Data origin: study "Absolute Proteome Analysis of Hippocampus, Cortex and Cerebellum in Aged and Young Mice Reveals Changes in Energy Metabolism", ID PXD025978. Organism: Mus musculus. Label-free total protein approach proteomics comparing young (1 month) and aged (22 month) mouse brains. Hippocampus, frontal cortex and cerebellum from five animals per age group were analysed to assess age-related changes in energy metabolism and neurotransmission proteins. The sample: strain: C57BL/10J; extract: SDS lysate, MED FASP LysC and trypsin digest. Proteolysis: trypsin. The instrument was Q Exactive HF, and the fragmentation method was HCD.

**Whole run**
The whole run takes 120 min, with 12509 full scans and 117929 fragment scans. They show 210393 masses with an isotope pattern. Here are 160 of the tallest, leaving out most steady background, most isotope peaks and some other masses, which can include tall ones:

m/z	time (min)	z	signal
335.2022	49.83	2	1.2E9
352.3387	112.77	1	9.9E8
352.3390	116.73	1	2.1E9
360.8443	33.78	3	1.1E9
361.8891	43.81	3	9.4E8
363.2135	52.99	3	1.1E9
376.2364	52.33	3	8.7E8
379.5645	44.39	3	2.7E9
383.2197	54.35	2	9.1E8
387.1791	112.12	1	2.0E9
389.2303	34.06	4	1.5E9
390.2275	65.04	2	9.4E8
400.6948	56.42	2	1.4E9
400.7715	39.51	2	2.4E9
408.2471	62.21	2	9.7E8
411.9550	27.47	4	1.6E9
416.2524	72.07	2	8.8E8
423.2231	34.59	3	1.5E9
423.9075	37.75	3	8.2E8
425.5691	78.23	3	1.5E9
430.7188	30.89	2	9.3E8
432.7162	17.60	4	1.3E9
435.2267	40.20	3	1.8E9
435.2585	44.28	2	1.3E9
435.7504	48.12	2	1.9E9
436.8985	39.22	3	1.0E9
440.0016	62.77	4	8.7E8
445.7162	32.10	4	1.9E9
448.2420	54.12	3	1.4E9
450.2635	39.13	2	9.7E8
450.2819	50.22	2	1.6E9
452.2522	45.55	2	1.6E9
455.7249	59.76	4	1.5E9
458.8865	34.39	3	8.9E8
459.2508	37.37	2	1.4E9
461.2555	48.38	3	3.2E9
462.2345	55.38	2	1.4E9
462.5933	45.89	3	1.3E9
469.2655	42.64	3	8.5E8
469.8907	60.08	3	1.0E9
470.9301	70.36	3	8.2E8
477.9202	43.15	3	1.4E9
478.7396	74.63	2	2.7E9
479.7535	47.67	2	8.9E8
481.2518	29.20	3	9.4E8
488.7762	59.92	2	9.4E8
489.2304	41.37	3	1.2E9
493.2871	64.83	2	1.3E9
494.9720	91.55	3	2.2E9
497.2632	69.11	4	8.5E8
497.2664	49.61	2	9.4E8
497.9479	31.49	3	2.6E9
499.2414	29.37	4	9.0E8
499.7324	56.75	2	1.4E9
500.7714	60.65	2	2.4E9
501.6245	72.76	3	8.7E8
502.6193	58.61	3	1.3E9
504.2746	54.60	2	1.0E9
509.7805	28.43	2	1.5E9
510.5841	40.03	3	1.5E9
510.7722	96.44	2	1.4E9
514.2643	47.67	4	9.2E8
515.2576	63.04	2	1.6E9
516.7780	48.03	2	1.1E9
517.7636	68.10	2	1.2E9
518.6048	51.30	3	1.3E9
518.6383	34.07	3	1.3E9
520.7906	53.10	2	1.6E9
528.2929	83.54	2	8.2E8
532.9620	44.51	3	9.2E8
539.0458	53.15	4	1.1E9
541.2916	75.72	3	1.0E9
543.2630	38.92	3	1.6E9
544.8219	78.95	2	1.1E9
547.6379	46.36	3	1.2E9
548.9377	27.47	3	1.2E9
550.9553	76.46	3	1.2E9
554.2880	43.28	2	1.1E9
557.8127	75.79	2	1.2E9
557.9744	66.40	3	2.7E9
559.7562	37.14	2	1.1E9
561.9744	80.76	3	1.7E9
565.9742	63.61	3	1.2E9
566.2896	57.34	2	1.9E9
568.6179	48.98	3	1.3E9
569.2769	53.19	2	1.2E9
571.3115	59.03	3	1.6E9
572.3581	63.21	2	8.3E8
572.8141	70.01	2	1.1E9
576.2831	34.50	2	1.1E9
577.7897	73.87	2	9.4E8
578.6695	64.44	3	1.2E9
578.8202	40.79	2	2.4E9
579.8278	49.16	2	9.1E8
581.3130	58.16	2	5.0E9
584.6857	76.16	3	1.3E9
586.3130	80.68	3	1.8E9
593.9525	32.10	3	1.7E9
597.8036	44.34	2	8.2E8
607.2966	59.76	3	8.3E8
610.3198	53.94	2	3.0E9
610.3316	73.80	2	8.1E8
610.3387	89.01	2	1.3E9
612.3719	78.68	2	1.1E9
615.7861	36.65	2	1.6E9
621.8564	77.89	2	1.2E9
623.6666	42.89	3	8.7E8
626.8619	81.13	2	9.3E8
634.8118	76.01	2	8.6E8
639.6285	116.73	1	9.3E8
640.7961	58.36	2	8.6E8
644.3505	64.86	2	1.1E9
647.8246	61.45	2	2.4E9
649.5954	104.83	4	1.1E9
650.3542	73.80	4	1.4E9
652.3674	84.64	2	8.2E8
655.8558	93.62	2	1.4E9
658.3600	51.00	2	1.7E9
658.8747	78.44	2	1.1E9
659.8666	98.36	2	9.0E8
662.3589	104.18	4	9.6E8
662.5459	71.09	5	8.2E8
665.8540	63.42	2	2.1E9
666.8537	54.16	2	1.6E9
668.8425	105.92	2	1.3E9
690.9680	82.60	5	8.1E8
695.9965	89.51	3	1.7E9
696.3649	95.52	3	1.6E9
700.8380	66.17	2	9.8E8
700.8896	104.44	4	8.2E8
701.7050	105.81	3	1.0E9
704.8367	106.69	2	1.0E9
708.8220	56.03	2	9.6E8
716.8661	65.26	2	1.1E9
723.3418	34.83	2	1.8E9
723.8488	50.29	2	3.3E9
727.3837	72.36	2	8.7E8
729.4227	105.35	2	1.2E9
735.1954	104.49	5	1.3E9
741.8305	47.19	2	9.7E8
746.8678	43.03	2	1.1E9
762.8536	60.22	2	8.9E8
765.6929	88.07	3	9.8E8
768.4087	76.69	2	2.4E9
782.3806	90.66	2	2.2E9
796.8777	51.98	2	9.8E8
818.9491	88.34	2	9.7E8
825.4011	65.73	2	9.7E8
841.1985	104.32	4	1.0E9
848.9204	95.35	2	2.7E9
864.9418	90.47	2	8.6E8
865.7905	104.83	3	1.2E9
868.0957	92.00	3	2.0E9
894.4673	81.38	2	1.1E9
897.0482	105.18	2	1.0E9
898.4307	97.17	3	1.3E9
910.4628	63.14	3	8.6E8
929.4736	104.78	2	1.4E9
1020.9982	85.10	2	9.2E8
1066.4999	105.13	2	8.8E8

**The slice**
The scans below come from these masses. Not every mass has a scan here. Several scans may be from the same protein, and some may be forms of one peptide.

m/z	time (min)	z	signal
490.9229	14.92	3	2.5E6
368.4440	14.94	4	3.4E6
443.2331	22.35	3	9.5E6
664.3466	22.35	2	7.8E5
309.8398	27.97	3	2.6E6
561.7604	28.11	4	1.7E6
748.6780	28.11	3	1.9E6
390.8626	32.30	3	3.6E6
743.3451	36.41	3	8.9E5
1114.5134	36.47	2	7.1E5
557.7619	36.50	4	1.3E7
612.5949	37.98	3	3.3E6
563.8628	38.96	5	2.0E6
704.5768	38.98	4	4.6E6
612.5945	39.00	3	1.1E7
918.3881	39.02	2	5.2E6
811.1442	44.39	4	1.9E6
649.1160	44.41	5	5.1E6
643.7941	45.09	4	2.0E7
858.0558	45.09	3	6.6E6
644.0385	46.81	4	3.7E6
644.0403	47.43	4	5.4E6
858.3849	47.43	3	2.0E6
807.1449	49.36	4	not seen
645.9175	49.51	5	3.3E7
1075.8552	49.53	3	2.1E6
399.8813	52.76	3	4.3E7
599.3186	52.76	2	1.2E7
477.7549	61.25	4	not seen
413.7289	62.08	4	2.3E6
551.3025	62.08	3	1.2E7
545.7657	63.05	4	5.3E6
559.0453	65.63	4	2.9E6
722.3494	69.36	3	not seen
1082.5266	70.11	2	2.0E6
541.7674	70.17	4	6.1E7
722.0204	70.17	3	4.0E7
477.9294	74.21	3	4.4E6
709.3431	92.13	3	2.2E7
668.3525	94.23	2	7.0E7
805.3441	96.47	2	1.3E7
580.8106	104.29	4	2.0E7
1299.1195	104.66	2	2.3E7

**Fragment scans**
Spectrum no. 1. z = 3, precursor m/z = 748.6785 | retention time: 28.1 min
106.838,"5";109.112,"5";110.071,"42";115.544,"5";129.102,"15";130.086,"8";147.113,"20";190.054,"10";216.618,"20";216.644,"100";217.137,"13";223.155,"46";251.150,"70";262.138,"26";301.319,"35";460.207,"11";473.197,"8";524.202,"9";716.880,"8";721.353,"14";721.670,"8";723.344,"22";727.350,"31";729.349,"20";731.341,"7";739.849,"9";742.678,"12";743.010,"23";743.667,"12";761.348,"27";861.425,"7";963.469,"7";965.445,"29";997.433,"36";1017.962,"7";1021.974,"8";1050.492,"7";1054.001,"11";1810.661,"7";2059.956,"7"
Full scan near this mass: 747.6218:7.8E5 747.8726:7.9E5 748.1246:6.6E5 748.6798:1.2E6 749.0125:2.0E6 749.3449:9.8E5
What each peak is:
147.11  y1 +K
262.14  y2 +D
524.20  y4 +M(+15.99)D
761.35  y13^2+
997.43  y17^2+
1054.00  y18^2+ +L
251.15  b2 +HL
723.34  b6
129.10  y1-H2O
130.09  y1-NH3
460.21  y4-CH4SO
729.35  y13-CH4SO^2+
965.45  y17-CH4SO^2+
963.47  b8-NH3
223.16  a2
727.35  precursor-CH4SO^3+
742.68  precursor-H2O^3+
743.01  precursor-NH3^3+
473.20  internal-TQQD
110.07  imm(H)
Plausible peptides: {"HLTQQDTRPAEQSLDM(+15.99)DDK": 0.90}
Protein: Band 4.1-like protein 1 (Epb41l1, Q9Z2H5)

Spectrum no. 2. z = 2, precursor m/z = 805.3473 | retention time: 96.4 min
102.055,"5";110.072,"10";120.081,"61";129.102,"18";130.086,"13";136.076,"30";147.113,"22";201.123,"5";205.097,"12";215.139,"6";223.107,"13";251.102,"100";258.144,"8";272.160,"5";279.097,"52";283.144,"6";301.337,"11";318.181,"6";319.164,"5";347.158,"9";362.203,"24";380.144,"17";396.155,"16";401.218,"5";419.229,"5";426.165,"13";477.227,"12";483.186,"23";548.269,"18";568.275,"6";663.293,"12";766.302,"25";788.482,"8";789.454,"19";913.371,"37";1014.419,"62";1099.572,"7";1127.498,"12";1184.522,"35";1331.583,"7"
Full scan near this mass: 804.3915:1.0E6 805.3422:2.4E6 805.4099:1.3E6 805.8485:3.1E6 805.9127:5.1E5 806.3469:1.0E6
What each peak is:
147.11  y1 +K
362.20  y3 +SQ
477.23  y4 +D
548.27  y5 +A
663.29  y6 +D
766.30  y7 +C
913.37  y8 +F
1014.42  y9 +T
1127.50  y10 +L
1184.52  y11 +G
1331.58  y12 +F
279.10  b2 +DY
426.17  b3 +F
483.19  b4 +G
129.10  y1-H2O
130.09  y1-NH3
258.14  y2-NH3
251.10  a2
205.10  internal-FG
215.14  internal-LT
272.16  internal-GLT
318.18  internal-FGL
419.23  internal-FGLT
120.08  imm(F)
136.08  imm(Y)
Plausible peptides: {"DYFGLTFCDADSQK": 0.99}
Protein: Band 4.1-like protein 1 (Epb41l1, Q9Z2H5)

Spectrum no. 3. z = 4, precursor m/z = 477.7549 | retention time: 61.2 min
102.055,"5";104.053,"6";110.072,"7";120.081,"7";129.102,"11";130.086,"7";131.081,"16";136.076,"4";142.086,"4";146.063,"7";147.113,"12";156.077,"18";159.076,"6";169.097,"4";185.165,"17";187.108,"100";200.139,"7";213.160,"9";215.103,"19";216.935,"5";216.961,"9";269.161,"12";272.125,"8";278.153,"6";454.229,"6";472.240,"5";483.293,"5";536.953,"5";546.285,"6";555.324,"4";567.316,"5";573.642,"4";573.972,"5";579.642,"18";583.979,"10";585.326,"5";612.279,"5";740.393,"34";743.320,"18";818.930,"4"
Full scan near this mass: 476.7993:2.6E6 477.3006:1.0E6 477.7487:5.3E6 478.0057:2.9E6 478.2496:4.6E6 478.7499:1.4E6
What each peak is:
147.11  y1 +K
818.93  y14^2+
546.29  y14^3+
583.98  y15^3+ +L
159.08  b2 +SA
129.10  y1-H2O
130.09  y1-NH3
131.08  a2
102.06  imm(E)
120.08  imm(F)
Plausible peptides: {"SALIDRPAPFFERSSSK": 0.45}
Protein: Band 4.1-like protein 1 (Epb41l1, Q9Z2H5), if the peptide is right

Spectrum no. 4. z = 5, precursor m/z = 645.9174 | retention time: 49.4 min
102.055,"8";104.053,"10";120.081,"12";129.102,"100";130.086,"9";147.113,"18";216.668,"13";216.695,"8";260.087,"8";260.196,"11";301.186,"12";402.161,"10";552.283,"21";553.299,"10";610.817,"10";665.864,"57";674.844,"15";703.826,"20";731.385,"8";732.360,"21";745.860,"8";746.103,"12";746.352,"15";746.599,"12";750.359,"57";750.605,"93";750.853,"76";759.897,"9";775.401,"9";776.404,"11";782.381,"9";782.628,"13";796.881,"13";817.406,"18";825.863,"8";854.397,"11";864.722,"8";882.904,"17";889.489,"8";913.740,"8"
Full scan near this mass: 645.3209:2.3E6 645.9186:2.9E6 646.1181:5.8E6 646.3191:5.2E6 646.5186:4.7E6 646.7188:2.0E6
What each peak is:
147.11  y1 +K
260.20  y2 +L
553.30  y9^2+
610.82  y10^2+ +D
674.84  y11^2+ +Q
732.36  y12^2+ +D
796.88  y13^2+ +E
854.40  y14^2+ +D
882.90  y15^2+ +G
665.86  b12^2+
731.39  b13^2+ +M
759.90  b14^2+ +G
817.41  b15^2+ +D
129.10  y1-H2O
130.09  y1-NH3
102.06  imm(E)
104.05  imm(M)
120.08  imm(F)
Plausible peptides: {"VKPPRPRAPESDMGDEDQDQERDAVFLK": 0.90}
Protein: Band 4.1-like protein 1 (Epb41l1, Q9Z2H5)

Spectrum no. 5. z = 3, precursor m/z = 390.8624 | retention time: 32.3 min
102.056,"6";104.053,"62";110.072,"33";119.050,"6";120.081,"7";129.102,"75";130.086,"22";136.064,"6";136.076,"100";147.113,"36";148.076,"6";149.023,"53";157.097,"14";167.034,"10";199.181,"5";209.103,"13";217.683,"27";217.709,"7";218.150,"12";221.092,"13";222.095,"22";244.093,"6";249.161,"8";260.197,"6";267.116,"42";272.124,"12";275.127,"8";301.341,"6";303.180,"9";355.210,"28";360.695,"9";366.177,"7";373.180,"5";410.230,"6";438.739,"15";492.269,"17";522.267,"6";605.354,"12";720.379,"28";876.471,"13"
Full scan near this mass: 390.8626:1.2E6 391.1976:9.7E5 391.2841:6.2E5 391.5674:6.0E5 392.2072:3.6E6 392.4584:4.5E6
What each peak is:
147.11  y1 +K
218.15  y2 +A
355.21  y3 +H
492.27  y4 +H
605.35  y5 +L
303.18  y5^2+
720.38  y6 +D
360.70  y6^2+
410.23  y7^2+ +V
876.47  y8 +G
438.74  y8^2+
129.10  y1-H2O
130.09  y1-NH3
267.12  a2
157.10  internal-GV
209.10  internal-HA
221.09  internal-YG
272.12  internal-GVD
275.13  internal-HH
366.18  internal-DLH
104.05  imm(M)
110.07  imm(H)
136.08  imm(Y)
Plausible peptides: {"MYGVDLHHAK": 0.99}
Protein: Band 4.1-like protein 1 (Epb41l1, Q9Z2H5) (or a close relative)

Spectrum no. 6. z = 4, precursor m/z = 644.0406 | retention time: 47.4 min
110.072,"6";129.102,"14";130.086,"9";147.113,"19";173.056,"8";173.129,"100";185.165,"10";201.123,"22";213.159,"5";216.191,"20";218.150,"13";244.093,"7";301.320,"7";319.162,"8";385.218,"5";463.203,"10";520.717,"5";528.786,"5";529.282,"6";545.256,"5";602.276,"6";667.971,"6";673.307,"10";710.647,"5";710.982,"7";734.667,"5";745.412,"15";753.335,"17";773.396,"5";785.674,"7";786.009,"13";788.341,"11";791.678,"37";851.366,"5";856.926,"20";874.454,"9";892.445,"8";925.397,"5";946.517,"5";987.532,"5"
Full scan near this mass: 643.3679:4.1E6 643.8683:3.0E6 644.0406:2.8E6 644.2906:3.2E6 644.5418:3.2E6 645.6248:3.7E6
What each peak is:
147.11  y1 +K
319.16  y3 +GD
545.26  y5 +PE
602.28  y6 +G
673.31  y7 +A
788.34  y8 +D
925.40  y9 +H
463.20  y9^2+
520.72  y10^2+ +N(+0.98)
710.65  y20^3+
753.34  y22^3+ +GA
791.68  y23^3+ +D
201.12  b2 +SL
129.10  y1-H2O
130.09  y1-NH3
173.13  a2
173.06  internal-DG
244.09  internal-DGA
110.07  imm(H)
710.98  y20^3+ 13C
Plausible peptides: {"SLDGAEFSRPASVSEN(+0.98)HDAGPEGDK": 0.85}
Protein: Band 4.1-like protein 1 (Epb41l1, Q9Z2H5)

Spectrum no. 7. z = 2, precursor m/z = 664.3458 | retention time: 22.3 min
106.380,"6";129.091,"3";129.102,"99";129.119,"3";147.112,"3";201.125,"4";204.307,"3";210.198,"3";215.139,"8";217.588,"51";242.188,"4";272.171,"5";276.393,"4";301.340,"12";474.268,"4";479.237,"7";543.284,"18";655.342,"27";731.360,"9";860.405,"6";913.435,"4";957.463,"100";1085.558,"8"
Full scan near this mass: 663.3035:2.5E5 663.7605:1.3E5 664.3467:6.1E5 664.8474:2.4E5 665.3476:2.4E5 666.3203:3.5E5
What each peak is:
272.17  y2 +PR
474.27  y4 +TT
731.36  y6 +QE
860.41  y7 +E
957.46  y8 +P
479.24  y8^2+
1085.56  y9 +K
543.28  y9^2+
215.14  a2
655.34  precursor-H2O^2+
242.19  internal-LK
Plausible peptides: {"ELKPEQETTPR": 0.98}
Protein: Band 4.1-like protein 1 (Epb41l1, Q9Z2H5)

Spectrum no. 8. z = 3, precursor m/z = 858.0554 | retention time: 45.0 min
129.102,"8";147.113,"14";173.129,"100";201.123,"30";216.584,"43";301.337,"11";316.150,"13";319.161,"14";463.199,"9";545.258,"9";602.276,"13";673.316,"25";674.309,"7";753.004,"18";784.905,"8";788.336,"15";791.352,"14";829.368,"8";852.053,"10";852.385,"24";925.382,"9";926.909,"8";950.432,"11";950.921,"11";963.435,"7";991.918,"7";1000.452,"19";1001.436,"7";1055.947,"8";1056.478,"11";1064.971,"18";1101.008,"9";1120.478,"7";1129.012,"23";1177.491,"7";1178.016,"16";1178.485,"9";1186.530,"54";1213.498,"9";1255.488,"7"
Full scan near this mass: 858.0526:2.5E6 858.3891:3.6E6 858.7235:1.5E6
Against scan 6, this peptide measures about 0.99 Da lighter. Shared peaks include scan 6's b2, y1, y3, y5, y6, y7, y8 and y9^2+. Moved by the same mass, divided by the ion's charge: scan 6's y22^3+ to 753.00, y23^3+ to 791.35.
What each peak is:
147.11  y1 +K
319.16  y3 +GD
545.26  y5 +PE
602.28  y6 +G
673.32  y7 +A
788.34  y8 +D
463.20  y9^2+ +H
926.91  y18^2+
1000.45  y19^2+ +F
1064.97  y20^2+ +E
1129.01  y22^2+ +GA
753.00  y22^3+
1186.53  y23^2+ +D
791.35  y23^3+
201.12  b2 +SL
316.15  b3 +D
963.44  b9
950.43  b18^2+
129.10  y1-H2O
1056.48  y20-NH3^2+
1120.48  y22-NH3^2+
1178.02  y23-NH3^2+
173.13  a2
852.05  precursor-H2O^3+
852.39  precursor-NH3^3+
Plausible peptides: {"SLDGAEFSRPASVSENHDAGPEGDK": 0.99}
Protein: Band 4.1-like protein 1 (Epb41l1, Q9Z2H5)

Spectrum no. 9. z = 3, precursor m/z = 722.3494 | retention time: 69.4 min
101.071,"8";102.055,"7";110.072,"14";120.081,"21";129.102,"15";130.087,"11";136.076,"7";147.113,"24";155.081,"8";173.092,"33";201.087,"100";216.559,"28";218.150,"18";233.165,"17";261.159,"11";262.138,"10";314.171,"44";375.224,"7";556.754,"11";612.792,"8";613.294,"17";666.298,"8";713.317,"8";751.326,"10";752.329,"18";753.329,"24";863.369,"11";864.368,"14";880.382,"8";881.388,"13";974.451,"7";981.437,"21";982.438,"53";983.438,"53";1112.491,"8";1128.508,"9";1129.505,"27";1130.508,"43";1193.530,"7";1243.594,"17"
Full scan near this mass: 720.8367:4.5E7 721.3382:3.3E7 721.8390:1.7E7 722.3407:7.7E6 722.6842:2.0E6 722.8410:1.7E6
What each peak is:
147.11  y1 +K
218.15  y2 +A
1193.53  b11
974.45  b17^2+
129.10  y1-H2O
130.09  y1-NH3
102.06  imm(E)
110.07  imm(H)
120.08  imm(F)
136.08  imm(Y)
Plausible peptides: {"TYRGMTPGEAEIHFLEN(+0.98)AK": 0.55}
Protein: Band 4.1-like protein 1 (Epb41l1, Q9Z2H5), if the peptide is right

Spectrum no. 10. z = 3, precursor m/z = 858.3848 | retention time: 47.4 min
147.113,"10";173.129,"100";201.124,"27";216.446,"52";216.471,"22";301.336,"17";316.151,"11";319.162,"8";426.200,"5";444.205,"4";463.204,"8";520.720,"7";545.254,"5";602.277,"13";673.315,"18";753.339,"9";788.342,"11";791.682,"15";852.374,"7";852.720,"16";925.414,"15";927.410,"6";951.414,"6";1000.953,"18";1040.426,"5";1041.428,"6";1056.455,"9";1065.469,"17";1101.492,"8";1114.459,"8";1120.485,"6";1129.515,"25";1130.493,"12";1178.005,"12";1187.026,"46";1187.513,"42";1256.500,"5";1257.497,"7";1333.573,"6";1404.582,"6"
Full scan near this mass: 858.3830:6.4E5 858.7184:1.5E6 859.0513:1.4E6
The same neutral mass as scan 6, at another charge and at about the same time. Recurring here: that scan's y5, y6, y7, y8, y9^2+, y10^2+, y22^3+ and y23^3+.
What each peak is:
147.11  y1 +K
319.16  y3 +GD
545.25  y5 +PE
602.28  y6 +G
673.32  y7 +A
788.34  y8 +D
463.20  y9^2+ +H
1040.43  y10 +N(+0.98)
520.72  y10^2+
1256.50  y12 +SE
927.41  y18^2+
1000.95  y19^2+ +F
1065.47  y20^2+ +E
1129.52  y22^2+ +GA
753.34  y22^3+
1187.03  y23^2+ +D
791.68  y23^3+
201.12  b2 +SL
316.15  b3 +D
444.21  b5 +GA
1056.46  y20-H2O^2+
1120.49  y22-H2O^2+
1178.01  y23-H2O^2+
426.20  b5-H2O
173.13  a2
852.37  precursor-H2O^3+
852.72  precursor-NH3^3+
1041.43  y10 13C
1257.50  y12 13C
Plausible peptides: {"SLDGAEFSRPASVSEN(+0.98)HDAGPEGDK": 0.99}
Protein: Band 4.1-like protein 1 (Epb41l1, Q9Z2H5)

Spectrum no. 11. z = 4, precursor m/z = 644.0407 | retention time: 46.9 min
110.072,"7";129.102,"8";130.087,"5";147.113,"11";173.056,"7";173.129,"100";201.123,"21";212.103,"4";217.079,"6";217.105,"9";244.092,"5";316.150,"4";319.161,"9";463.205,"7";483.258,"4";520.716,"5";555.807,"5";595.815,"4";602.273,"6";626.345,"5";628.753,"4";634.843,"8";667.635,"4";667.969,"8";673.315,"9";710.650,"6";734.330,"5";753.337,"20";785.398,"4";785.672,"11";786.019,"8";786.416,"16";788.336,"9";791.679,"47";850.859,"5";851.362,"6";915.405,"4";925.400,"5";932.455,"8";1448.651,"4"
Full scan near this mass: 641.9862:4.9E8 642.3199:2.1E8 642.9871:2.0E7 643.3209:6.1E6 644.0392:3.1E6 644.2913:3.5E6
Same precursor as scan 6. Shared peaks include that scan's y7, y8, y9, y9^2+, y10^2+, y20^3+, y22^3+ and y23^3+.
What each peak is:
147.11  y1 +K
319.16  y3 +GD
602.27  y6 +GPE
673.32  y7 +A
788.34  y8 +D
925.40  y9 +H
463.21  y9^2+
520.72  y10^2+ +N(+0.98)
628.75  y12^2+ +SE
667.64  y19^3+
710.65  y20^3+ +E
734.33  y21^3+ +A
753.34  y22^3+ +G
791.68  y23^3+ +D
201.12  b2 +SL
316.15  b3 +D
129.10  y1-H2O
130.09  y1-NH3
173.13  a2
173.06  internal-DG
244.09  internal-DGA
110.07  imm(H)
667.97  y19^3+ 13C
Plausible peptides: {"SLDGAEFSRPASVSEN(+0.98)HDAGPEGDK": 0.98}
Protein: Band 4.1-like protein 1 (Epb41l1, Q9Z2H5)

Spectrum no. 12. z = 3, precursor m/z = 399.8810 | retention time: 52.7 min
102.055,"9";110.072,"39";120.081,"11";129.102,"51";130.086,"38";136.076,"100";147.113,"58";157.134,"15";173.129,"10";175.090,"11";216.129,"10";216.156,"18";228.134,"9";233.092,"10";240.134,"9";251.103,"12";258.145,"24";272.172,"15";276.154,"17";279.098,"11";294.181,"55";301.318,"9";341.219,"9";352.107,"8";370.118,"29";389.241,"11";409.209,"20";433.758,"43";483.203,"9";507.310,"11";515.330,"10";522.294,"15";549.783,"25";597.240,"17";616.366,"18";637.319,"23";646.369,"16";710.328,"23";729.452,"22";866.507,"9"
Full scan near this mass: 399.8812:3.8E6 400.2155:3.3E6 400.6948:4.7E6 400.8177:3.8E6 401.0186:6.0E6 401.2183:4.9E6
What each peak is:
147.11  y1 +K
276.15  y2 +E
389.24  y3 +L
616.37  y5 +NL
729.45  y6 +L
866.51  y7 +H
433.76  y7^2+
549.78  y9^2+ +CE
129.10  y1-H2O
130.09  y1-NH3
258.15  y2-H2O
175.09  a2
341.22  internal-LNL
352.11  internal-CEH-H2O
370.12  internal-CEH
483.20  internal-CEHL
102.06  imm(E)
110.07  imm(H)
Plausible peptides: {"VCEHLNLLEK": 0.99}
Protein: Band 4.1-like protein 1 (Epb41l1, Q9Z2H5) (or a close relative)

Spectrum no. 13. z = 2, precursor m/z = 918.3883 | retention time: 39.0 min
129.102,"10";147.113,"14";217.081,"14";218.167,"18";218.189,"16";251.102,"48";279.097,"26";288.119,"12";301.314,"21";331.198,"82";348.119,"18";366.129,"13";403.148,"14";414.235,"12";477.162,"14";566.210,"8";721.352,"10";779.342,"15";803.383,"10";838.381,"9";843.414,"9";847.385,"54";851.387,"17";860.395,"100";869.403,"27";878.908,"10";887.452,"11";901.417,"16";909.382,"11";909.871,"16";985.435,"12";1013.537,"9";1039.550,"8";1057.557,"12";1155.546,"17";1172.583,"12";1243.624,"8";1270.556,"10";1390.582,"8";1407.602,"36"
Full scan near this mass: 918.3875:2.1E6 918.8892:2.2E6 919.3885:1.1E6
What each peak is:
147.11  y1 +K
331.20  y3 +PS
985.44  y8
1155.55  y10 +GL
1270.56  y11 +D
779.34  y14^2+ +SEA
279.10  b2 +DY
366.13  b3 +S
566.21  b5 +EA
129.10  y1-H2O
414.24  y4-H3PO4
887.45  y8-H3PO4
1057.56  y10-H3PO4
1172.58  y11-H3PO4
1243.62  y12-H3PO4
348.12  b3-H2O
477.16  b4-H2O
1407.60  b13-H3PO4
251.10  a2
869.40  precursor-H3PO4^2+
909.38  precursor-H2O^2+
909.87  precursor-NH3^2+
217.08  internal-SE
288.12  internal-SEA
403.15  internal-SEAD
Plausible peptides: {"DYSEADGLSERTT(+79.97)PSK": 0.85, "DYSEADGLS(+79.97)ERTTPSK": 0.05, "DYSEADGLSERT(+79.97)TPSK": 0.05}
Too few site-determining ions to place the modification firmly.
Protein: Band 4.1-like protein 1 (Epb41l1, Q9Z2H5)

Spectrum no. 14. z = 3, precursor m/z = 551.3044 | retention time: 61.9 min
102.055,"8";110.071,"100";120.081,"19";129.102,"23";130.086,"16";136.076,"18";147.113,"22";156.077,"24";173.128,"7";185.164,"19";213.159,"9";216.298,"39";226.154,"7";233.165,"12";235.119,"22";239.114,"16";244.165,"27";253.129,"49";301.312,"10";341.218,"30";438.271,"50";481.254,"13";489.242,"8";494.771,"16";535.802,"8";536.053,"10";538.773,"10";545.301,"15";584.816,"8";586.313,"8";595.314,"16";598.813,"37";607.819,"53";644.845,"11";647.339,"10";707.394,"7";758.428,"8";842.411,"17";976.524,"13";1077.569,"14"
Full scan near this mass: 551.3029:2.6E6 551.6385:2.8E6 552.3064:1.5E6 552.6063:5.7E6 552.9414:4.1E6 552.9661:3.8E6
What each peak is:
147.11  y1 +K
244.17  y2 +P
341.22  y3 +P
438.27  y4 +P
707.39  y12^2+
239.11  b2 +HT
494.77  b8^2+
607.82  b10^2+ +PE
129.10  y1-H2O
130.09  y1-NH3
226.15  y2-H2O
647.34  y6-NH3
598.81  b10-H2O^2+
545.30  precursor-H2O^3+
185.16  internal-LV-CO
213.16  internal-LV
102.06  imm(E)
110.07  imm(H)
120.08  imm(F)
Plausible peptides: {"HTFFRLVSPEPPPK": 0.90}
Protein: Band 4.1-like protein 1 (Epb41l1, Q9Z2H5)

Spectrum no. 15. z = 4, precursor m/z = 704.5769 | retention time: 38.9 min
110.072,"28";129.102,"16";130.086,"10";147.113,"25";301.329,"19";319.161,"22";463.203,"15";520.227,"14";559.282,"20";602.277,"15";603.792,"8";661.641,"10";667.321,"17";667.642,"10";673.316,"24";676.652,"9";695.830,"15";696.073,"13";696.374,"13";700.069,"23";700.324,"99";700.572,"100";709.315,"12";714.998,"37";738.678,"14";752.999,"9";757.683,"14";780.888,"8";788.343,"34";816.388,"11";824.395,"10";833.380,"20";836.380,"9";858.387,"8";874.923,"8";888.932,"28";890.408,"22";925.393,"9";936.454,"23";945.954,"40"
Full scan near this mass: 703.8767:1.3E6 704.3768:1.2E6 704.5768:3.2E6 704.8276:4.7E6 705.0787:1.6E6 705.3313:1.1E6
Compared with scan 8, this peptide measures about 243.13 Da heavier. Recurring here: that scan's y1, y3, y6, y7, y8, y9^2+ and y22^3+. Moved by the same mass: scan 8's b3 to 559.28 (b5 here).
What each peak is:
147.11  y1 +K
319.16  y3 +GD
602.28  y6 +GPE
673.32  y7 +A
788.34  y8 +D
925.39  y9 +H
463.20  y9^2+
520.23  y10^2+ +N
667.32  y19^3+
753.00  y22^3+ +GAE
559.28  b5
816.39  b8 +GAE
603.79  b11^2+ +FSR
780.89  b15^2+
824.40  b16^2+ +S
888.93  b17^2+ +E
945.95  b18^2+ +N
676.65  b19^3+ +H
715.00  b20^3+ +D
738.68  b21^3+ +A
757.68  b22^3+ +G
890.41  b26^3+
129.10  y1-H2O
130.09  y1-NH3
700.07  precursor-H2O^4+
700.32  precursor-NH3^4+
110.07  imm(H)
700.57  precursor-NH3^4+ 13C
Plausible peptides: {"SRSLDGAEFSRPASVSENHDAGPEGDK": 0.99}
Protein: Band 4.1-like protein 1 (Epb41l1, Q9Z2H5)

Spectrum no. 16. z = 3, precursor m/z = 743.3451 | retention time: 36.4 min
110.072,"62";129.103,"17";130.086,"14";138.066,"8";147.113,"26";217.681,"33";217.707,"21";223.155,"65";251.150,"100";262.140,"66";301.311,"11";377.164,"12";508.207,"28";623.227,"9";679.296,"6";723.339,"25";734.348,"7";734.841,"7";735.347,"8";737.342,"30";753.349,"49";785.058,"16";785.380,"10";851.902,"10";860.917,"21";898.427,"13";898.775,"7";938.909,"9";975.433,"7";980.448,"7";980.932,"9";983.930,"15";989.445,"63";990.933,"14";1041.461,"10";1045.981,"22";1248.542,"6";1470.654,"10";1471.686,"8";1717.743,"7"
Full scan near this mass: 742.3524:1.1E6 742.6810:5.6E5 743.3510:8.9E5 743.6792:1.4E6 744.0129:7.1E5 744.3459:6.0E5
Against scan 1, the neutral mass is about 16.00 Da lighter. Shared peaks include that scan's b2, b6, y1 and y2. Shifted by that mass, divided by the ion's charge: scan 1's y4 to 508.21, y13^2+ to 753.35, y17^2+ to 989.45, y18^2+ to 1045.98.
What each peak is:
147.11  y1 +K
262.14  y2 +D
377.16  y3 +D
508.21  y4 +M
623.23  y5 +D
1248.54  y11
753.35  y13^2+ +TR
938.91  y16^2+ +QQD
989.45  y17^2+ +T
1045.98  y18^2+ +L
251.15  b2 +HL
723.34  b6
860.92  b15^2+
1041.46  b18^2+ +MDD
129.10  y1-H2O
130.09  y1-NH3
980.45  y17-H2O^2+
980.93  y17-NH3^2+
851.90  b15-H2O^2+
975.43  b17-NH3^2+
223.16  a2
737.34  precursor-H2O^3+
110.07  imm(H)
Plausible peptides: {"HLTQQDTRPAEQSLDMDDK": 0.99}
Protein: Band 4.1-like protein 1 (Epb41l1, Q9Z2H5)

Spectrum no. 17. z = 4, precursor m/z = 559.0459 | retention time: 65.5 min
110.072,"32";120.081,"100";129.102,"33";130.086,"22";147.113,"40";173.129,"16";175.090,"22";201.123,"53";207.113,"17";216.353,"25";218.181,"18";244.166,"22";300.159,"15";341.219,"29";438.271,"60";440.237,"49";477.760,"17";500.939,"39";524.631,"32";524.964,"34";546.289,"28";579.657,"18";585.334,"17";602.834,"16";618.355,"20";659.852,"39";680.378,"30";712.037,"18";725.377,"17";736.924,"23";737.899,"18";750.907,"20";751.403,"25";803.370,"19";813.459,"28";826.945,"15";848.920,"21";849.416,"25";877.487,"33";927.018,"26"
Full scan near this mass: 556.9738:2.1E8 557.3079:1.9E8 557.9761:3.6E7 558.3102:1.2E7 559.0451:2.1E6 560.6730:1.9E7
Relative to scan 14, this peptide measures about 581.26 Da heavier. The peaks in common include scan 14's y1, y2, y3 and y4.
What each peak is:
147.11  y1 +K
244.17  y2 +P
341.22  y3 +P
438.27  y4 +P
751.40  y7 +SPE
712.04  y18^3+
129.10  y1-H2O
130.09  y1-NH3
175.09  a2
110.07  imm(H)
120.08  imm(F)
Plausible peptides: {"VCIEHHTFFRLVSPEPPPK": 0.90}
Protein: Band 4.1-like protein 1 (Epb41l1, Q9Z2H5)

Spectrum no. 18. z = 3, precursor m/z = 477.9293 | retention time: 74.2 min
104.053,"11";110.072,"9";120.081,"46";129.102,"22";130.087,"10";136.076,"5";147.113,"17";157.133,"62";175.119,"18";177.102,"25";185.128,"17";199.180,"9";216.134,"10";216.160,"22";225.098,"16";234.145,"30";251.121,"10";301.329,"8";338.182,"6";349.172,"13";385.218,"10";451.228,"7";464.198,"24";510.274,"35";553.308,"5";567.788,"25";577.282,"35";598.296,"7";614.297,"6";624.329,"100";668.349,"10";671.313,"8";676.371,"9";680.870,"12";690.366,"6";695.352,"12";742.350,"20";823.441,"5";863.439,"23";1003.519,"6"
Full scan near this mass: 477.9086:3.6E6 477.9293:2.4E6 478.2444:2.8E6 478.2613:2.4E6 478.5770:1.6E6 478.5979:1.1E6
What each peak is:
175.12  y1 +R
451.23  y3 +FE
598.30  y4 +F
695.35  y5 +P
863.44  y7 +PA
510.27  y8^2+ +R
567.79  y9^2+ +D
624.33  y10^2+ +I
680.87  y11^2+ +L
185.13  b2 +AL
157.13  a2
385.22  internal-IDR
120.08  imm(F)
Plausible peptides: {"ALIDRPAPFFER": 0.99}
Protein: Band 4.1-like protein 1 (Epb41l1, Q9Z2H5)

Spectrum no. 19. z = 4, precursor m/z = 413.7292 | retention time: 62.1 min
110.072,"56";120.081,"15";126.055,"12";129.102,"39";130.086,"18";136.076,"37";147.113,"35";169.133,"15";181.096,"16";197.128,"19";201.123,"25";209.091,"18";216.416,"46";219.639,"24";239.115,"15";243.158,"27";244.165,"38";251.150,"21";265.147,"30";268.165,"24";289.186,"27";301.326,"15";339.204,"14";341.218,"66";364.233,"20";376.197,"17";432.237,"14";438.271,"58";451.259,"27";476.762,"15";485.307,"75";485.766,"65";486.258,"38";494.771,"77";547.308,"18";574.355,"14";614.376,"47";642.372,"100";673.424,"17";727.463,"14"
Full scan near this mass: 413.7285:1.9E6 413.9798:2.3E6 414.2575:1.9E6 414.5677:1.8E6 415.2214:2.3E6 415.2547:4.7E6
The same neutral mass as scan 14, in a different charge state and at about the same time. The peaks in common include scan 14's b2, b8^2+, y1, y2, y3 and y4.
What each peak is:
147.11  y1 +K
244.17  y2 +P
341.22  y3 +P
438.27  y4 +P
219.64  y4^2+
239.12  b2 +HT
451.26  b7^2+
494.77  b8^2+ +S
129.10  y1-H2O
130.09  y1-NH3
485.77  b8-H2O^2+
486.26  b8-NH3^2+
110.07  imm(H)
120.08  imm(F)
Plausible peptides: {"HTFFRLVSPEPPPK": 0.99}
Protein: Band 4.1-like protein 1 (Epb41l1, Q9Z2H5)

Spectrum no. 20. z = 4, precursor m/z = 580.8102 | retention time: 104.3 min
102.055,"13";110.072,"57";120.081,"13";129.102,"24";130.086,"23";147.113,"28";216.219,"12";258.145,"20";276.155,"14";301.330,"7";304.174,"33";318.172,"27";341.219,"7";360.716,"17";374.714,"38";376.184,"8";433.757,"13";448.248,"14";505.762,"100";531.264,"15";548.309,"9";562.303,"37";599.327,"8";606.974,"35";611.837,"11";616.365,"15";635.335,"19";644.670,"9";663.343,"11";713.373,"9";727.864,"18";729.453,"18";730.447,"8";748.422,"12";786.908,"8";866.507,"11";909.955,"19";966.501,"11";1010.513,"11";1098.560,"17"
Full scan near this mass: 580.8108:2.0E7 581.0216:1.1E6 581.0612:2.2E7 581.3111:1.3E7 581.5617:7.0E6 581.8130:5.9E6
Relative to scan 12, this peptide measures about 1122.59 Da heavier. Shared peaks include scan 12's y1, y2, y5, y6, y7 and y7^2+.
What each peak is:
147.11  y1 +K
276.16  y2 +E
616.37  y5 +NLL
729.45  y6 +L
866.51  y7 +H
433.76  y7^2+
1098.56  y9 +CE
713.37  y12^2+ +DLV
786.91  y13^2+ +F
635.34  b6
318.17  b6^2+
748.42  b7 +L
374.71  b7^2+
448.25  b8^2+ +F
1010.51  b9 +D
505.76  b9^2+
562.30  b10^2+ +L
611.84  b11^2+ +V
663.34  b12^2+ +C
727.86  b13^2+ +E
531.26  b14^3+ +H
909.96  b16^2+ +LN
606.97  b16^3+
966.50  b17^2+ +L
644.67  b17^3+
129.10  y1-H2O
130.09  y1-NH3
258.15  y2-H2O
341.22  internal-QVL
376.18  internal-LFD
102.06  imm(E)
110.07  imm(H)
120.08  imm(F)
Plausible peptides: {"HGRGQVLFDLVCEHLNLLEK": 0.99}
Protein: Band 4.1-like protein 1 (Epb41l1, Q9Z2H5)

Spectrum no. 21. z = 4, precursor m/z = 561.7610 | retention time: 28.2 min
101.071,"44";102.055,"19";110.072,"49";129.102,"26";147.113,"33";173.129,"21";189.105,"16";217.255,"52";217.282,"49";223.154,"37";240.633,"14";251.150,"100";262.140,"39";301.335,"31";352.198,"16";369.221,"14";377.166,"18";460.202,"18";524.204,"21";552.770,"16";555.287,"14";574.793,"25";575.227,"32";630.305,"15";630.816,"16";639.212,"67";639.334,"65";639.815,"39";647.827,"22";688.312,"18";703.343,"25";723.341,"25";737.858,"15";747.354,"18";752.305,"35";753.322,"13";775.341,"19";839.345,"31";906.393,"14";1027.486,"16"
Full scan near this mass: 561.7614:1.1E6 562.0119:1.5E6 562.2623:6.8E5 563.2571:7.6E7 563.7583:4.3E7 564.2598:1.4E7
Same neutral mass as scan 1, in a different charge state and at about the same time. Recurring here: that scan's b2, b6, y1, y2 and y4.
What each peak is:
147.11  y1 +K
262.14  y2 +D
377.17  y3 +D
524.20  y4 +M(+15.99)
752.31  y6 +LD
839.35  y7 +S
251.15  b2 +HL
352.20  b3 +T
240.63  b4^2+ +Q
723.34  b6 +QD
574.79  b10^2+
703.34  b12^2+ +EQ
129.10  y1-H2O
460.20  y4-CH4SO
575.23  y5-CH4SO
688.31  y6-CH4SO
775.34  y7-CH4SO
630.31  b11-H2O^2+
737.86  b13-H2O^2+
223.15  a2
101.07  imm(Q)
102.06  imm(E)
110.07  imm(H)
Plausible peptides: {"HLTQQDTRPAEQSLDM(+15.99)DDK": 0.99}
Protein: Band 4.1-like protein 1 (Epb41l1, Q9Z2H5)

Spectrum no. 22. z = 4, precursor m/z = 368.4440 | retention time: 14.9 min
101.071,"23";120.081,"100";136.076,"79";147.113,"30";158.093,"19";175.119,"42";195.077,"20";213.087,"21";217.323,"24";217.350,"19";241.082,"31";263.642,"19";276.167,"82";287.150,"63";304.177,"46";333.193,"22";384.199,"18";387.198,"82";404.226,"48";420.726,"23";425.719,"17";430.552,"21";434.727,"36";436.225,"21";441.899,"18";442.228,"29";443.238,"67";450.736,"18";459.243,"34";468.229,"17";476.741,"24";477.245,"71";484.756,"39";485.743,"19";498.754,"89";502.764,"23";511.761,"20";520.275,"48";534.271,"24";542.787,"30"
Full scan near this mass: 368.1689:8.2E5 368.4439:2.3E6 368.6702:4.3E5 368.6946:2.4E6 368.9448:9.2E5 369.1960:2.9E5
What each peak is:
175.12  y1 +R
276.17  y2 +T
404.23  y3 +Q
459.24  y8^2+
502.76  y9^2+ +S
441.90  y11^3+ +RY
304.18  b2 +FR
384.20  b6^2+
434.73  b7^2+ +T
498.75  b8^2+ +Q
534.27  b9^2+ +A
158.09  y1-NH3
387.20  y3-NH3
450.74  y8-NH3^2+
287.15  b2-NH3
425.72  b7-H2O^2+
443.24  internal-GRTQ
101.07  imm(Q)
120.08  imm(F)
136.08  imm(Y)
Plausible peptides: {"FRYSGRTQAQTR": 0.99}
Protein: Band 4.1-like protein 1 (Epb41l1, Q9Z2H5) (or a close relative)

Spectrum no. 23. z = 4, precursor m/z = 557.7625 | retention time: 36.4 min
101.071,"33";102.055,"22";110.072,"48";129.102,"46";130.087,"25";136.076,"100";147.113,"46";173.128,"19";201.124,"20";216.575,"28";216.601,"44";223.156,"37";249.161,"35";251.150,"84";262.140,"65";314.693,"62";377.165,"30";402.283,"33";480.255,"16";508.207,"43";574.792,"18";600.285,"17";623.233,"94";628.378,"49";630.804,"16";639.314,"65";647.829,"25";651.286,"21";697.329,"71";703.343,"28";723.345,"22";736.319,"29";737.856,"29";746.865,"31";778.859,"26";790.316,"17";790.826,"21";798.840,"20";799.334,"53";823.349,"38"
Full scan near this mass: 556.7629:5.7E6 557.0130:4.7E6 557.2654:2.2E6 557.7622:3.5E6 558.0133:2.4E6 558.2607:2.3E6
Same neutral mass as scan 16, in a different charge state and at about the same time. The peaks in common include that scan's b2, b6, y1, y2, y3, y4 and y5.
What each peak is:
147.11  y1 +K
262.14  y2 +D
377.17  y3 +D
508.21  y4 +M
623.23  y5 +D
736.32  y6 +L
823.35  y7 +S
251.15  b2 +HL
480.26  b4 +TQ
723.35  b6 +QD
574.79  b10^2+
639.31  b11^2+ +E
703.34  b12^2+ +Q
746.87  b13^2+ +S
129.10  y1-H2O
130.09  y1-NH3
630.80  b11-NH3^2+
737.86  b13-H2O^2+
223.16  a2
173.13  internal-SL-CO
201.12  internal-SL
101.07  imm(Q)
102.06  imm(E)
110.07  imm(H)
Plausible peptides: {"HLTQQDTRPAEQSLDMDDK": 0.99}
Protein: Band 4.1-like protein 1 (Epb41l1, Q9Z2H5)

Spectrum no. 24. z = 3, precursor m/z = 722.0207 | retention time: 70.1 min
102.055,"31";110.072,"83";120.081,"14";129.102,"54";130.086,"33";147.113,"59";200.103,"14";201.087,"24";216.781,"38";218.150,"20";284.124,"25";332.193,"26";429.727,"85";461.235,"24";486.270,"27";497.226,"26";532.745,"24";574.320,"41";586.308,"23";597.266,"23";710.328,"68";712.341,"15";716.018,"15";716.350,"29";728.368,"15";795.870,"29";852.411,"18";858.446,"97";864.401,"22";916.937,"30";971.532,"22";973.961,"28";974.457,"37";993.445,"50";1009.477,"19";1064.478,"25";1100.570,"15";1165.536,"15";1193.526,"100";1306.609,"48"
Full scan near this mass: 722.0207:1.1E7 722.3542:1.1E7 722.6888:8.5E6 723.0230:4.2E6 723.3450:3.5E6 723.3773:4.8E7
What each peak is:
147.11  y1 +K
218.15  y2 +A
332.19  y3 +N
461.24  y4 +E
574.32  y5 +L
858.45  y7 +HF
429.73  y7^2+
971.53  y8 +I
486.27  y8^2+
1100.57  y9 +E
586.31  y10^2+ +A
710.33  b6
864.40  b8 +PG
993.45  b9 +E
497.23  b9^2+
1064.48  b10 +A
532.75  b10^2+
1193.53  b11 +E
597.27  b11^2+
1306.61  b12 +I
795.87  b14^2+ +HF
852.41  b15^2+ +L
916.94  b16^2+ +E
973.96  b17^2+ +N
1009.48  b18^2+ +A
129.10  y1-H2O
130.09  y1-NH3
1165.54  a11
716.02  precursor-H2O^3+
716.35  precursor-NH3^3+
201.09  internal-EA
284.12  internal-PGE
102.06  imm(E)
110.07  imm(H)
120.08  imm(F)
974.46  b17^2+ 13C
Plausible peptides: {"TYRGMTPGEAEIHFLENAK": 0.99}
Protein: Band 4.1-like protein 1 (Epb41l1, Q9Z2H5)

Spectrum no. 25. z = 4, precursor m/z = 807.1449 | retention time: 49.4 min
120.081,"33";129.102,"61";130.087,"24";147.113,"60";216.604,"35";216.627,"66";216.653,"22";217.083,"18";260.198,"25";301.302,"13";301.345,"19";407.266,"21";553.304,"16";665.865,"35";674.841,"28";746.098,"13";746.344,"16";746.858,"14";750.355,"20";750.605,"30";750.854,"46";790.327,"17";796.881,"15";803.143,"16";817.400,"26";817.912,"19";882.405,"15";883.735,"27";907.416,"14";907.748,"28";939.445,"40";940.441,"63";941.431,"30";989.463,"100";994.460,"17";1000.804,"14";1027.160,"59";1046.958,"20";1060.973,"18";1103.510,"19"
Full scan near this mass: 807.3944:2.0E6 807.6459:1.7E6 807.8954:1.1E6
The same neutral mass as scan 4, in a different charge state and at about the same time. Recurring here: scan 4's b12^2+, b15^2+, y1, y2, y9^2+, y11^2+ and y13^2+.
What each peak is:
147.11  y1 +K
260.20  y2 +L
407.27  y3 +F
553.30  y9^2+
674.84  y11^2+ +QD
796.88  y13^2+ +ED
665.87  b12^2+
817.40  b15^2+ +MGD
939.45  b17^2+ +ED
750.36  b20^3+ +QDQ
883.74  b23^3+ +ERD
907.42  b24^3+ +A
940.44  b25^3+ +V
989.46  b26^3+ +F
1027.16  b27^3+ +L
129.10  y1-H2O
130.09  y1-NH3
994.46  b18-H2O^2+
217.08  internal-ES
120.08  imm(F)
907.75  b24^3+ 13C
Plausible peptides: {"VKPPRPRAPESDMGDEDQDQERDAVFLK": 0.90}
Protein: Band 4.1-like protein 1 (Epb41l1, Q9Z2H5)

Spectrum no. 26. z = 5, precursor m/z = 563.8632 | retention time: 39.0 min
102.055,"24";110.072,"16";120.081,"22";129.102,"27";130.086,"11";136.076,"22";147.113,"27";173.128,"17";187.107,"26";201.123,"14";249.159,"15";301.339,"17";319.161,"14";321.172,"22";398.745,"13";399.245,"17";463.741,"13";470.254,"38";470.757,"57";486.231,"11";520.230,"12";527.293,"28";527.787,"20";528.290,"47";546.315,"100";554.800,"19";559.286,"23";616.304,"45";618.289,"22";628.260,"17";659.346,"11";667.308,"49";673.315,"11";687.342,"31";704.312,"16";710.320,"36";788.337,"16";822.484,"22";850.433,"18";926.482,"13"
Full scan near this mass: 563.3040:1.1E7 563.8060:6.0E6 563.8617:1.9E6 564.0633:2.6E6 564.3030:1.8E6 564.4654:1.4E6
Same neutral mass as scan 15, at another charge and at about the same time. Shared peaks include that scan's b5, y1, y3, y7, y8, y10^2+ and y19^3+.
What each peak is:
147.11  y1 +K
319.16  y3 +GD
673.32  y7
788.34  y8 +D
520.23  y10^2+ +NH
628.26  y12^2+ +SE
618.29  y18^3+
667.31  y19^3+ +F
710.32  y20^3+ +E
559.29  b5
616.30  b6 +G
687.34  b7 +A
129.10  y1-H2O
130.09  y1-NH3
659.35  a7
102.06  imm(E)
110.07  imm(H)
120.08  imm(F)
Plausible peptides: {"SRSLDGAEFSRPASVSENHDAGPEGDK": 0.90}
Protein: Band 4.1-like protein 1 (Epb41l1, Q9Z2H5)

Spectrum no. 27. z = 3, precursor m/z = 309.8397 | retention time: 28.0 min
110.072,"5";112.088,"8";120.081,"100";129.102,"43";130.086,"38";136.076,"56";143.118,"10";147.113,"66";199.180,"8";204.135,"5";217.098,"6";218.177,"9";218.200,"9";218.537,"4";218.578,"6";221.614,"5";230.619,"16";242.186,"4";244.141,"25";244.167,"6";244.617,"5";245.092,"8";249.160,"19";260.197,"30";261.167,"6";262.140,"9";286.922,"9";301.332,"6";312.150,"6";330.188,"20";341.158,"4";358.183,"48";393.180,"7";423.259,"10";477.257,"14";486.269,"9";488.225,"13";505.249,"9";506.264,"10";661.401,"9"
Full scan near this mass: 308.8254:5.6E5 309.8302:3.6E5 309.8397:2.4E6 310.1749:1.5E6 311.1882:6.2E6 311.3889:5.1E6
What each peak is:
147.11  y1 +K
260.20  y2 +I
423.26  y3 +Y
244.14  b2 +RS
358.18  b3 +N
505.25  b4 +F
129.10  y1-H2O
130.09  y1-NH3
242.19  y2-H2O
341.16  b3-NH3
488.23  b4-NH3
244.62  b4-NH3^2+
330.19  a3
477.26  a4
112.09  imm(R-NH3)
120.08  imm(F)
136.08  imm(Y)
Plausible peptides: {"RSNFYIK": 0.99}
Protein: Band 4.1-like protein 1 (Epb41l1, Q9Z2H5) (or a close relative)

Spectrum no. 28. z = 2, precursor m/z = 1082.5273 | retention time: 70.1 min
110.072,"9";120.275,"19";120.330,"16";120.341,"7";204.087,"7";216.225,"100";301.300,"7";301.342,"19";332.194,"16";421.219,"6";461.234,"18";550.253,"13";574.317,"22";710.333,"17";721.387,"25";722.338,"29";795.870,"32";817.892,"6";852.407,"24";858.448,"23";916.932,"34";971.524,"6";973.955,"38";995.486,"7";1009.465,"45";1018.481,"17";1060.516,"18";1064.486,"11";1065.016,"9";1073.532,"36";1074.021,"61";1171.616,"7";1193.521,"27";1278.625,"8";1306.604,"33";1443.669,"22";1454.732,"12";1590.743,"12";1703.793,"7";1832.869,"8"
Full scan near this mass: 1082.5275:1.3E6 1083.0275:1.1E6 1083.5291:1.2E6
The same neutral mass as scan 24, at another charge and at about the same time. Shared peaks include that scan's b16^2+, b17^2+, b18^2+, y3, y4, y5, y7 and y8.
What each peak is:
332.19  y3 +NAK
461.23  y4 +E
574.32  y5 +L
721.39  y6 +F
858.45  y7 +H
971.52  y8 +I
1171.62  y10 +AE
1454.73  y13 +PGE
421.22  b3 +TYR
710.33  b6 +GMT
1064.49  b10
1193.52  b11 +E
1306.60  b12 +I
1443.67  b13 +H
722.34  b13^2+
1590.74  b14 +F
795.87  b14^2+
1703.79  b15 +L
852.41  b15^2+
1832.87  b16 +E
916.93  b16^2+
973.96  b17^2+ +N
1009.47  b18^2+ +A
1073.53  precursor-H2O^2+
1074.02  precursor-NH3^2+
110.07  imm(H)
Plausible peptides: {"TYRGMTPGEAEIHFLENAK": 0.99}
Protein: Band 4.1-like protein 1 (Epb41l1, Q9Z2H5)

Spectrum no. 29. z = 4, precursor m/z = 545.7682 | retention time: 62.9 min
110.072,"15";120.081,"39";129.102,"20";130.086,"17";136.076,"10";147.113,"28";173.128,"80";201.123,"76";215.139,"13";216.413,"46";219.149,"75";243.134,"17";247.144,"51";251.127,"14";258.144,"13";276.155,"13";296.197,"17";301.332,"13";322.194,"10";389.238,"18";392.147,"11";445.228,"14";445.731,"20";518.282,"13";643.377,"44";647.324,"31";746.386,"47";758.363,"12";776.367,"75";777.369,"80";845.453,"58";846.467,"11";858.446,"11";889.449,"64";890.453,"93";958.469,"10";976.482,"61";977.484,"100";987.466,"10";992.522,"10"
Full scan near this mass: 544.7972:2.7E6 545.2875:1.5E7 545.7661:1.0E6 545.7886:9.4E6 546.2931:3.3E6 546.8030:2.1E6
What each peak is:
147.11  y1 +K
858.45  y7
958.47  y17^2+
129.10  y1-H2O
130.09  y1-NH3
201.12  y2-NH3
110.07  imm(H)
120.08  imm(F)
136.08  imm(Y)
Plausible peptides: {"TYRGM(+15.99)TPGEAEIHFLENAK": 0.60}
Protein: Band 4.1-like protein 1 (Epb41l1, Q9Z2H5), if the peptide is right
Further peaks fit a co-eluting peptide: LSIEEELEK (2+), giving y2 276.16, y3 389.24, y4 518.28, y5 647.32, y6 776.37, y7 889.45, y8 976.48

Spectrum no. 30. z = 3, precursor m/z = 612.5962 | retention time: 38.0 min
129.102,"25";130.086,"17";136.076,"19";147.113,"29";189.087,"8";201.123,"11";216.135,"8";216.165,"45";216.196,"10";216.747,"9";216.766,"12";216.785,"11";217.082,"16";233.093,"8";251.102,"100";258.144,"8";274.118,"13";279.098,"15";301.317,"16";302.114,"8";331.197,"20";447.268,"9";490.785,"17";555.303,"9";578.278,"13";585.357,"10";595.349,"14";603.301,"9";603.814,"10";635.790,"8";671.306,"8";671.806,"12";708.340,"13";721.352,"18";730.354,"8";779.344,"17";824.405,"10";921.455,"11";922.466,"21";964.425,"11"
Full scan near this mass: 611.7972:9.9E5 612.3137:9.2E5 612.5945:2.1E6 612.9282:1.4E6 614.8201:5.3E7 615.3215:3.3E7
The same neutral mass as scan 13, at another charge. The peaks in common include scan 13's b2, y1, y3 and y14^2+.
What each peak is:
147.11  y1 +K
331.20  y3 +PS
578.28  y10^2+
635.79  y11^2+ +D
671.31  y12^2+ +A
779.34  y14^2+ +SE
279.10  b2 +DY
129.10  y1-H2O
130.09  y1-NH3
216.14  y2-H2O
258.14  y5-H3PO4^2+
730.35  y14-H3PO4^2+
251.10  a2
189.09  internal-SE-CO
201.12  internal-LS
217.08  internal-SE
136.08  imm(Y)
671.81  y12^2+ 13C
Plausible peptides: {"DYSEADGLSERTT(+79.97)PSK": 0.55, "DYSEADGLS(+79.97)ERTTPSK": 0.20, "DYSEADGLSERT(+79.97)TPSK": 0.10}
Too few site-determining ions to place the modification firmly.
Protein: Band 4.1-like protein 1 (Epb41l1, Q9Z2H5)

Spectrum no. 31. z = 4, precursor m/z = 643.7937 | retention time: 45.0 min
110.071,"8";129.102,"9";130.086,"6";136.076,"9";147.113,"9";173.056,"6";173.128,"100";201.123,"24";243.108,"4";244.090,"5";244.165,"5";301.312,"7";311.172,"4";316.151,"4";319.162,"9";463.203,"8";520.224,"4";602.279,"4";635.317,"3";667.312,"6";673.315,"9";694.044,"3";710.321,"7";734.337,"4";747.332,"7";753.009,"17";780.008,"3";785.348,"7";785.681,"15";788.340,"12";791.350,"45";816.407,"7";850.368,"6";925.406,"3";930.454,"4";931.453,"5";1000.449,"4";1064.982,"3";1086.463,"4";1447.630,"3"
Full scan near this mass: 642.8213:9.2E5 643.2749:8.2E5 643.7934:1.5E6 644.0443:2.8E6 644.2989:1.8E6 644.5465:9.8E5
Same neutral mass as scan 8, in a different charge state and at about the same time. Recurring here: that scan's y6, y7, y8, y9^2+, y19^2+, y20^2+, y22^3+ and y23^3+.
What each peak is:
147.11  y1 +K
319.16  y3 +GD
602.28  y6 +GPE
673.32  y7 +A
788.34  y8 +D
925.41  y9 +H
463.20  y9^2+
520.22  y10^2+ +N
1000.45  y19^2+
667.31  y19^3+
1064.98  y20^2+ +E
710.32  y20^3+
753.01  y22^3+ +GA
791.35  y23^3+ +D
201.12  b2 +SL
316.15  b3 +D
129.10  y1-H2O
130.09  y1-NH3
173.13  a2
173.06  internal-DG
244.09  internal-EN
110.07  imm(H)
Plausible peptides: {"SLDGAEFSRPASVSENHDAGPEGDK": 0.90}
Protein: Band 4.1-like protein 1 (Epb41l1, Q9Z2H5)

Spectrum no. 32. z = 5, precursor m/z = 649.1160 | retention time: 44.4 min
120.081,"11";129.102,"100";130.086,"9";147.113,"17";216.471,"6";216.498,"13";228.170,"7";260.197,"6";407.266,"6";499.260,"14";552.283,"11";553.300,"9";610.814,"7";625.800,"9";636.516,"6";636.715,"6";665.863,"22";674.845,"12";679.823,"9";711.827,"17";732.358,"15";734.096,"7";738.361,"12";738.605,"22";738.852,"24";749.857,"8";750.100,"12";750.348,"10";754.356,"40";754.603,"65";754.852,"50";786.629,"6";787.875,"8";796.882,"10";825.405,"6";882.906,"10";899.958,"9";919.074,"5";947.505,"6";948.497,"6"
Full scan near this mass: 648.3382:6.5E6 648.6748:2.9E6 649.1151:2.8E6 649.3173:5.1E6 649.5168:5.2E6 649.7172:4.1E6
Against scan 4, the neutral mass is about 15.99 Da heavier. Recurring here: that scan's y1, y2, y9^2+, y10^2+, y11^2+, y12^2+, y13^2+ and y15^2+. Shifted by that mass, divided by the ion's charge: scan 4's b15^2+ to 825.41.
What each peak is:
147.11  y1 +K
260.20  y2 +L
407.27  y3 +F
553.30  y9^2+
610.81  y10^2+ +D
674.85  y11^2+ +Q
732.36  y12^2+ +D
796.88  y13^2+ +E
882.91  y15^2+ +GD
228.17  b2 +VK
665.86  b12^2+
825.41  b15^2+ +M(+15.99)GD
129.10  y1-H2O
130.09  y1-NH3
787.88  y13-H2O^2+
120.08  imm(F)
Plausible peptides: {"VKPPRPRAPESDM(+15.99)GDEDQDQERDAVFLK": 0.90}
Protein: Band 4.1-like protein 1 (Epb41l1, Q9Z2H5)

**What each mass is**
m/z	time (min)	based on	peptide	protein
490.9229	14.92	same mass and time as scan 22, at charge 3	FRYSGRTQAQTR	Epb41l1 (or a close relative)
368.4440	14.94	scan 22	FRYSGRTQAQTR	Epb41l1 (or a close relative)
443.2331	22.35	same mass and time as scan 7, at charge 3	ELKPEQETTPR	Epb41l1
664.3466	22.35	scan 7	ELKPEQETTPR	Epb41l1
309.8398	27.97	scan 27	RSNFYIK	Epb41l1 (or a close relative)
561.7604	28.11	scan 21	HLTQQDTRPAEQSLDM(+15.99)DDK	Epb41l1
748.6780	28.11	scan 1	HLTQQDTRPAEQSLDM(+15.99)DDK	Epb41l1
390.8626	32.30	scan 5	MYGVDLHHAK	Epb41l1 (or a close relative)
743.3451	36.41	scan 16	HLTQQDTRPAEQSLDMDDK	Epb41l1
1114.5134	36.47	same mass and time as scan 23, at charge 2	HLTQQDTRPAEQSLDMDDK	Epb41l1
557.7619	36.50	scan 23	HLTQQDTRPAEQSLDMDDK	Epb41l1
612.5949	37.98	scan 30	DYSEADGLSERTT(+79.97)PSK (site uncertain)	Epb41l1
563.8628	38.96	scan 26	SRSLDGAEFSRPASVSENHDAGPEGDK	Epb41l1
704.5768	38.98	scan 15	SRSLDGAEFSRPASVSENHDAGPEGDK	Epb41l1
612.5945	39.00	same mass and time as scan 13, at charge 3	DYSEADGLSERTT(+79.97)PSK (site uncertain)	Epb41l1
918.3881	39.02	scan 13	DYSEADGLSERTT(+79.97)PSK (site uncertain)	Epb41l1
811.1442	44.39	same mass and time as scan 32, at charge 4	VKPPRPRAPESDM(+15.99)GDEDQDQERDAVFLK	Epb41l1
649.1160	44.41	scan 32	VKPPRPRAPESDM(+15.99)GDEDQDQERDAVFLK	Epb41l1
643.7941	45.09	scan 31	SLDGAEFSRPASVSENHDAGPEGDK	Epb41l1
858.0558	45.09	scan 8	SLDGAEFSRPASVSENHDAGPEGDK	Epb41l1
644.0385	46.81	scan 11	SLDGAEFSRPASVSEN(+0.98)HDAGPEGDK	Epb41l1
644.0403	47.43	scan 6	SLDGAEFSRPASVSEN(+0.98)HDAGPEGDK	Epb41l1
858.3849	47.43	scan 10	SLDGAEFSRPASVSEN(+0.98)HDAGPEGDK	Epb41l1
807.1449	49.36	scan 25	VKPPRPRAPESDMGDEDQDQERDAVFLK	Epb41l1
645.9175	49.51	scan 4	VKPPRPRAPESDMGDEDQDQERDAVFLK	Epb41l1
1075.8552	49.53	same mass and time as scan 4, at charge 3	VKPPRPRAPESDMGDEDQDQERDAVFLK	Epb41l1
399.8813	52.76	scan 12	VCEHLNLLEK	Epb41l1 (or a close relative)
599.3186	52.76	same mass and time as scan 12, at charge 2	VCEHLNLLEK	Epb41l1 (or a close relative)
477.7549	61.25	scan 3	SALIDRPAPFFERSSSK (only a guess)	Epb41l1, if the peptide is right
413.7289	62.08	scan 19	HTFFRLVSPEPPPK	Epb41l1
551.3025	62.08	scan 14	HTFFRLVSPEPPPK	Epb41l1
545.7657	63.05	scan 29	TYRGM(+15.99)TPGEAEIHFLENAK (uncertain)	Epb41l1, if the peptide is right
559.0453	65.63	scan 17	VCIEHHTFFRLVSPEPPPK	Epb41l1
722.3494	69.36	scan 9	TYRGMTPGEAEIHFLEN(+0.98)AK (uncertain)	Epb41l1, if the peptide is right
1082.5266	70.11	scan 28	TYRGMTPGEAEIHFLENAK	Epb41l1
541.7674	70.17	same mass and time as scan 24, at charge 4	TYRGMTPGEAEIHFLENAK	Epb41l1
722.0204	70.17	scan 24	TYRGMTPGEAEIHFLENAK	Epb41l1
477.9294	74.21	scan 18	ALIDRPAPFFER	Epb41l1
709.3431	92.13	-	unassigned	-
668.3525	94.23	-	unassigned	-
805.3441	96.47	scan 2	DYFGLTFCDADSQK	Epb41l1
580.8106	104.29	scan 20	HGRGQVLFDLVCEHLNLLEK	Epb41l1
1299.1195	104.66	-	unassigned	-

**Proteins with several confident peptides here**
- Scans 1, 2, 4, 5, 6, 7, 8, 10, 11, 12, 13, 14, 15, 16, 17, 18, 19, 20, 21, 22, 23, 24, 25, 26, 27, 28, 30, 31 and 32: 16 peptides of Band 4.1-like protein 1 (Epb41l1, Q9Z2H5). These scans cover residues 48-82, 116-149, 260-278, 282-291, 331-337, 366-384, 393-404, 408-419, 428-454, 481-491 and 568-595 of its 879 residues. 4 of the peptides could also come from a close relative. Scans 3, 9 and 29 may belong here too.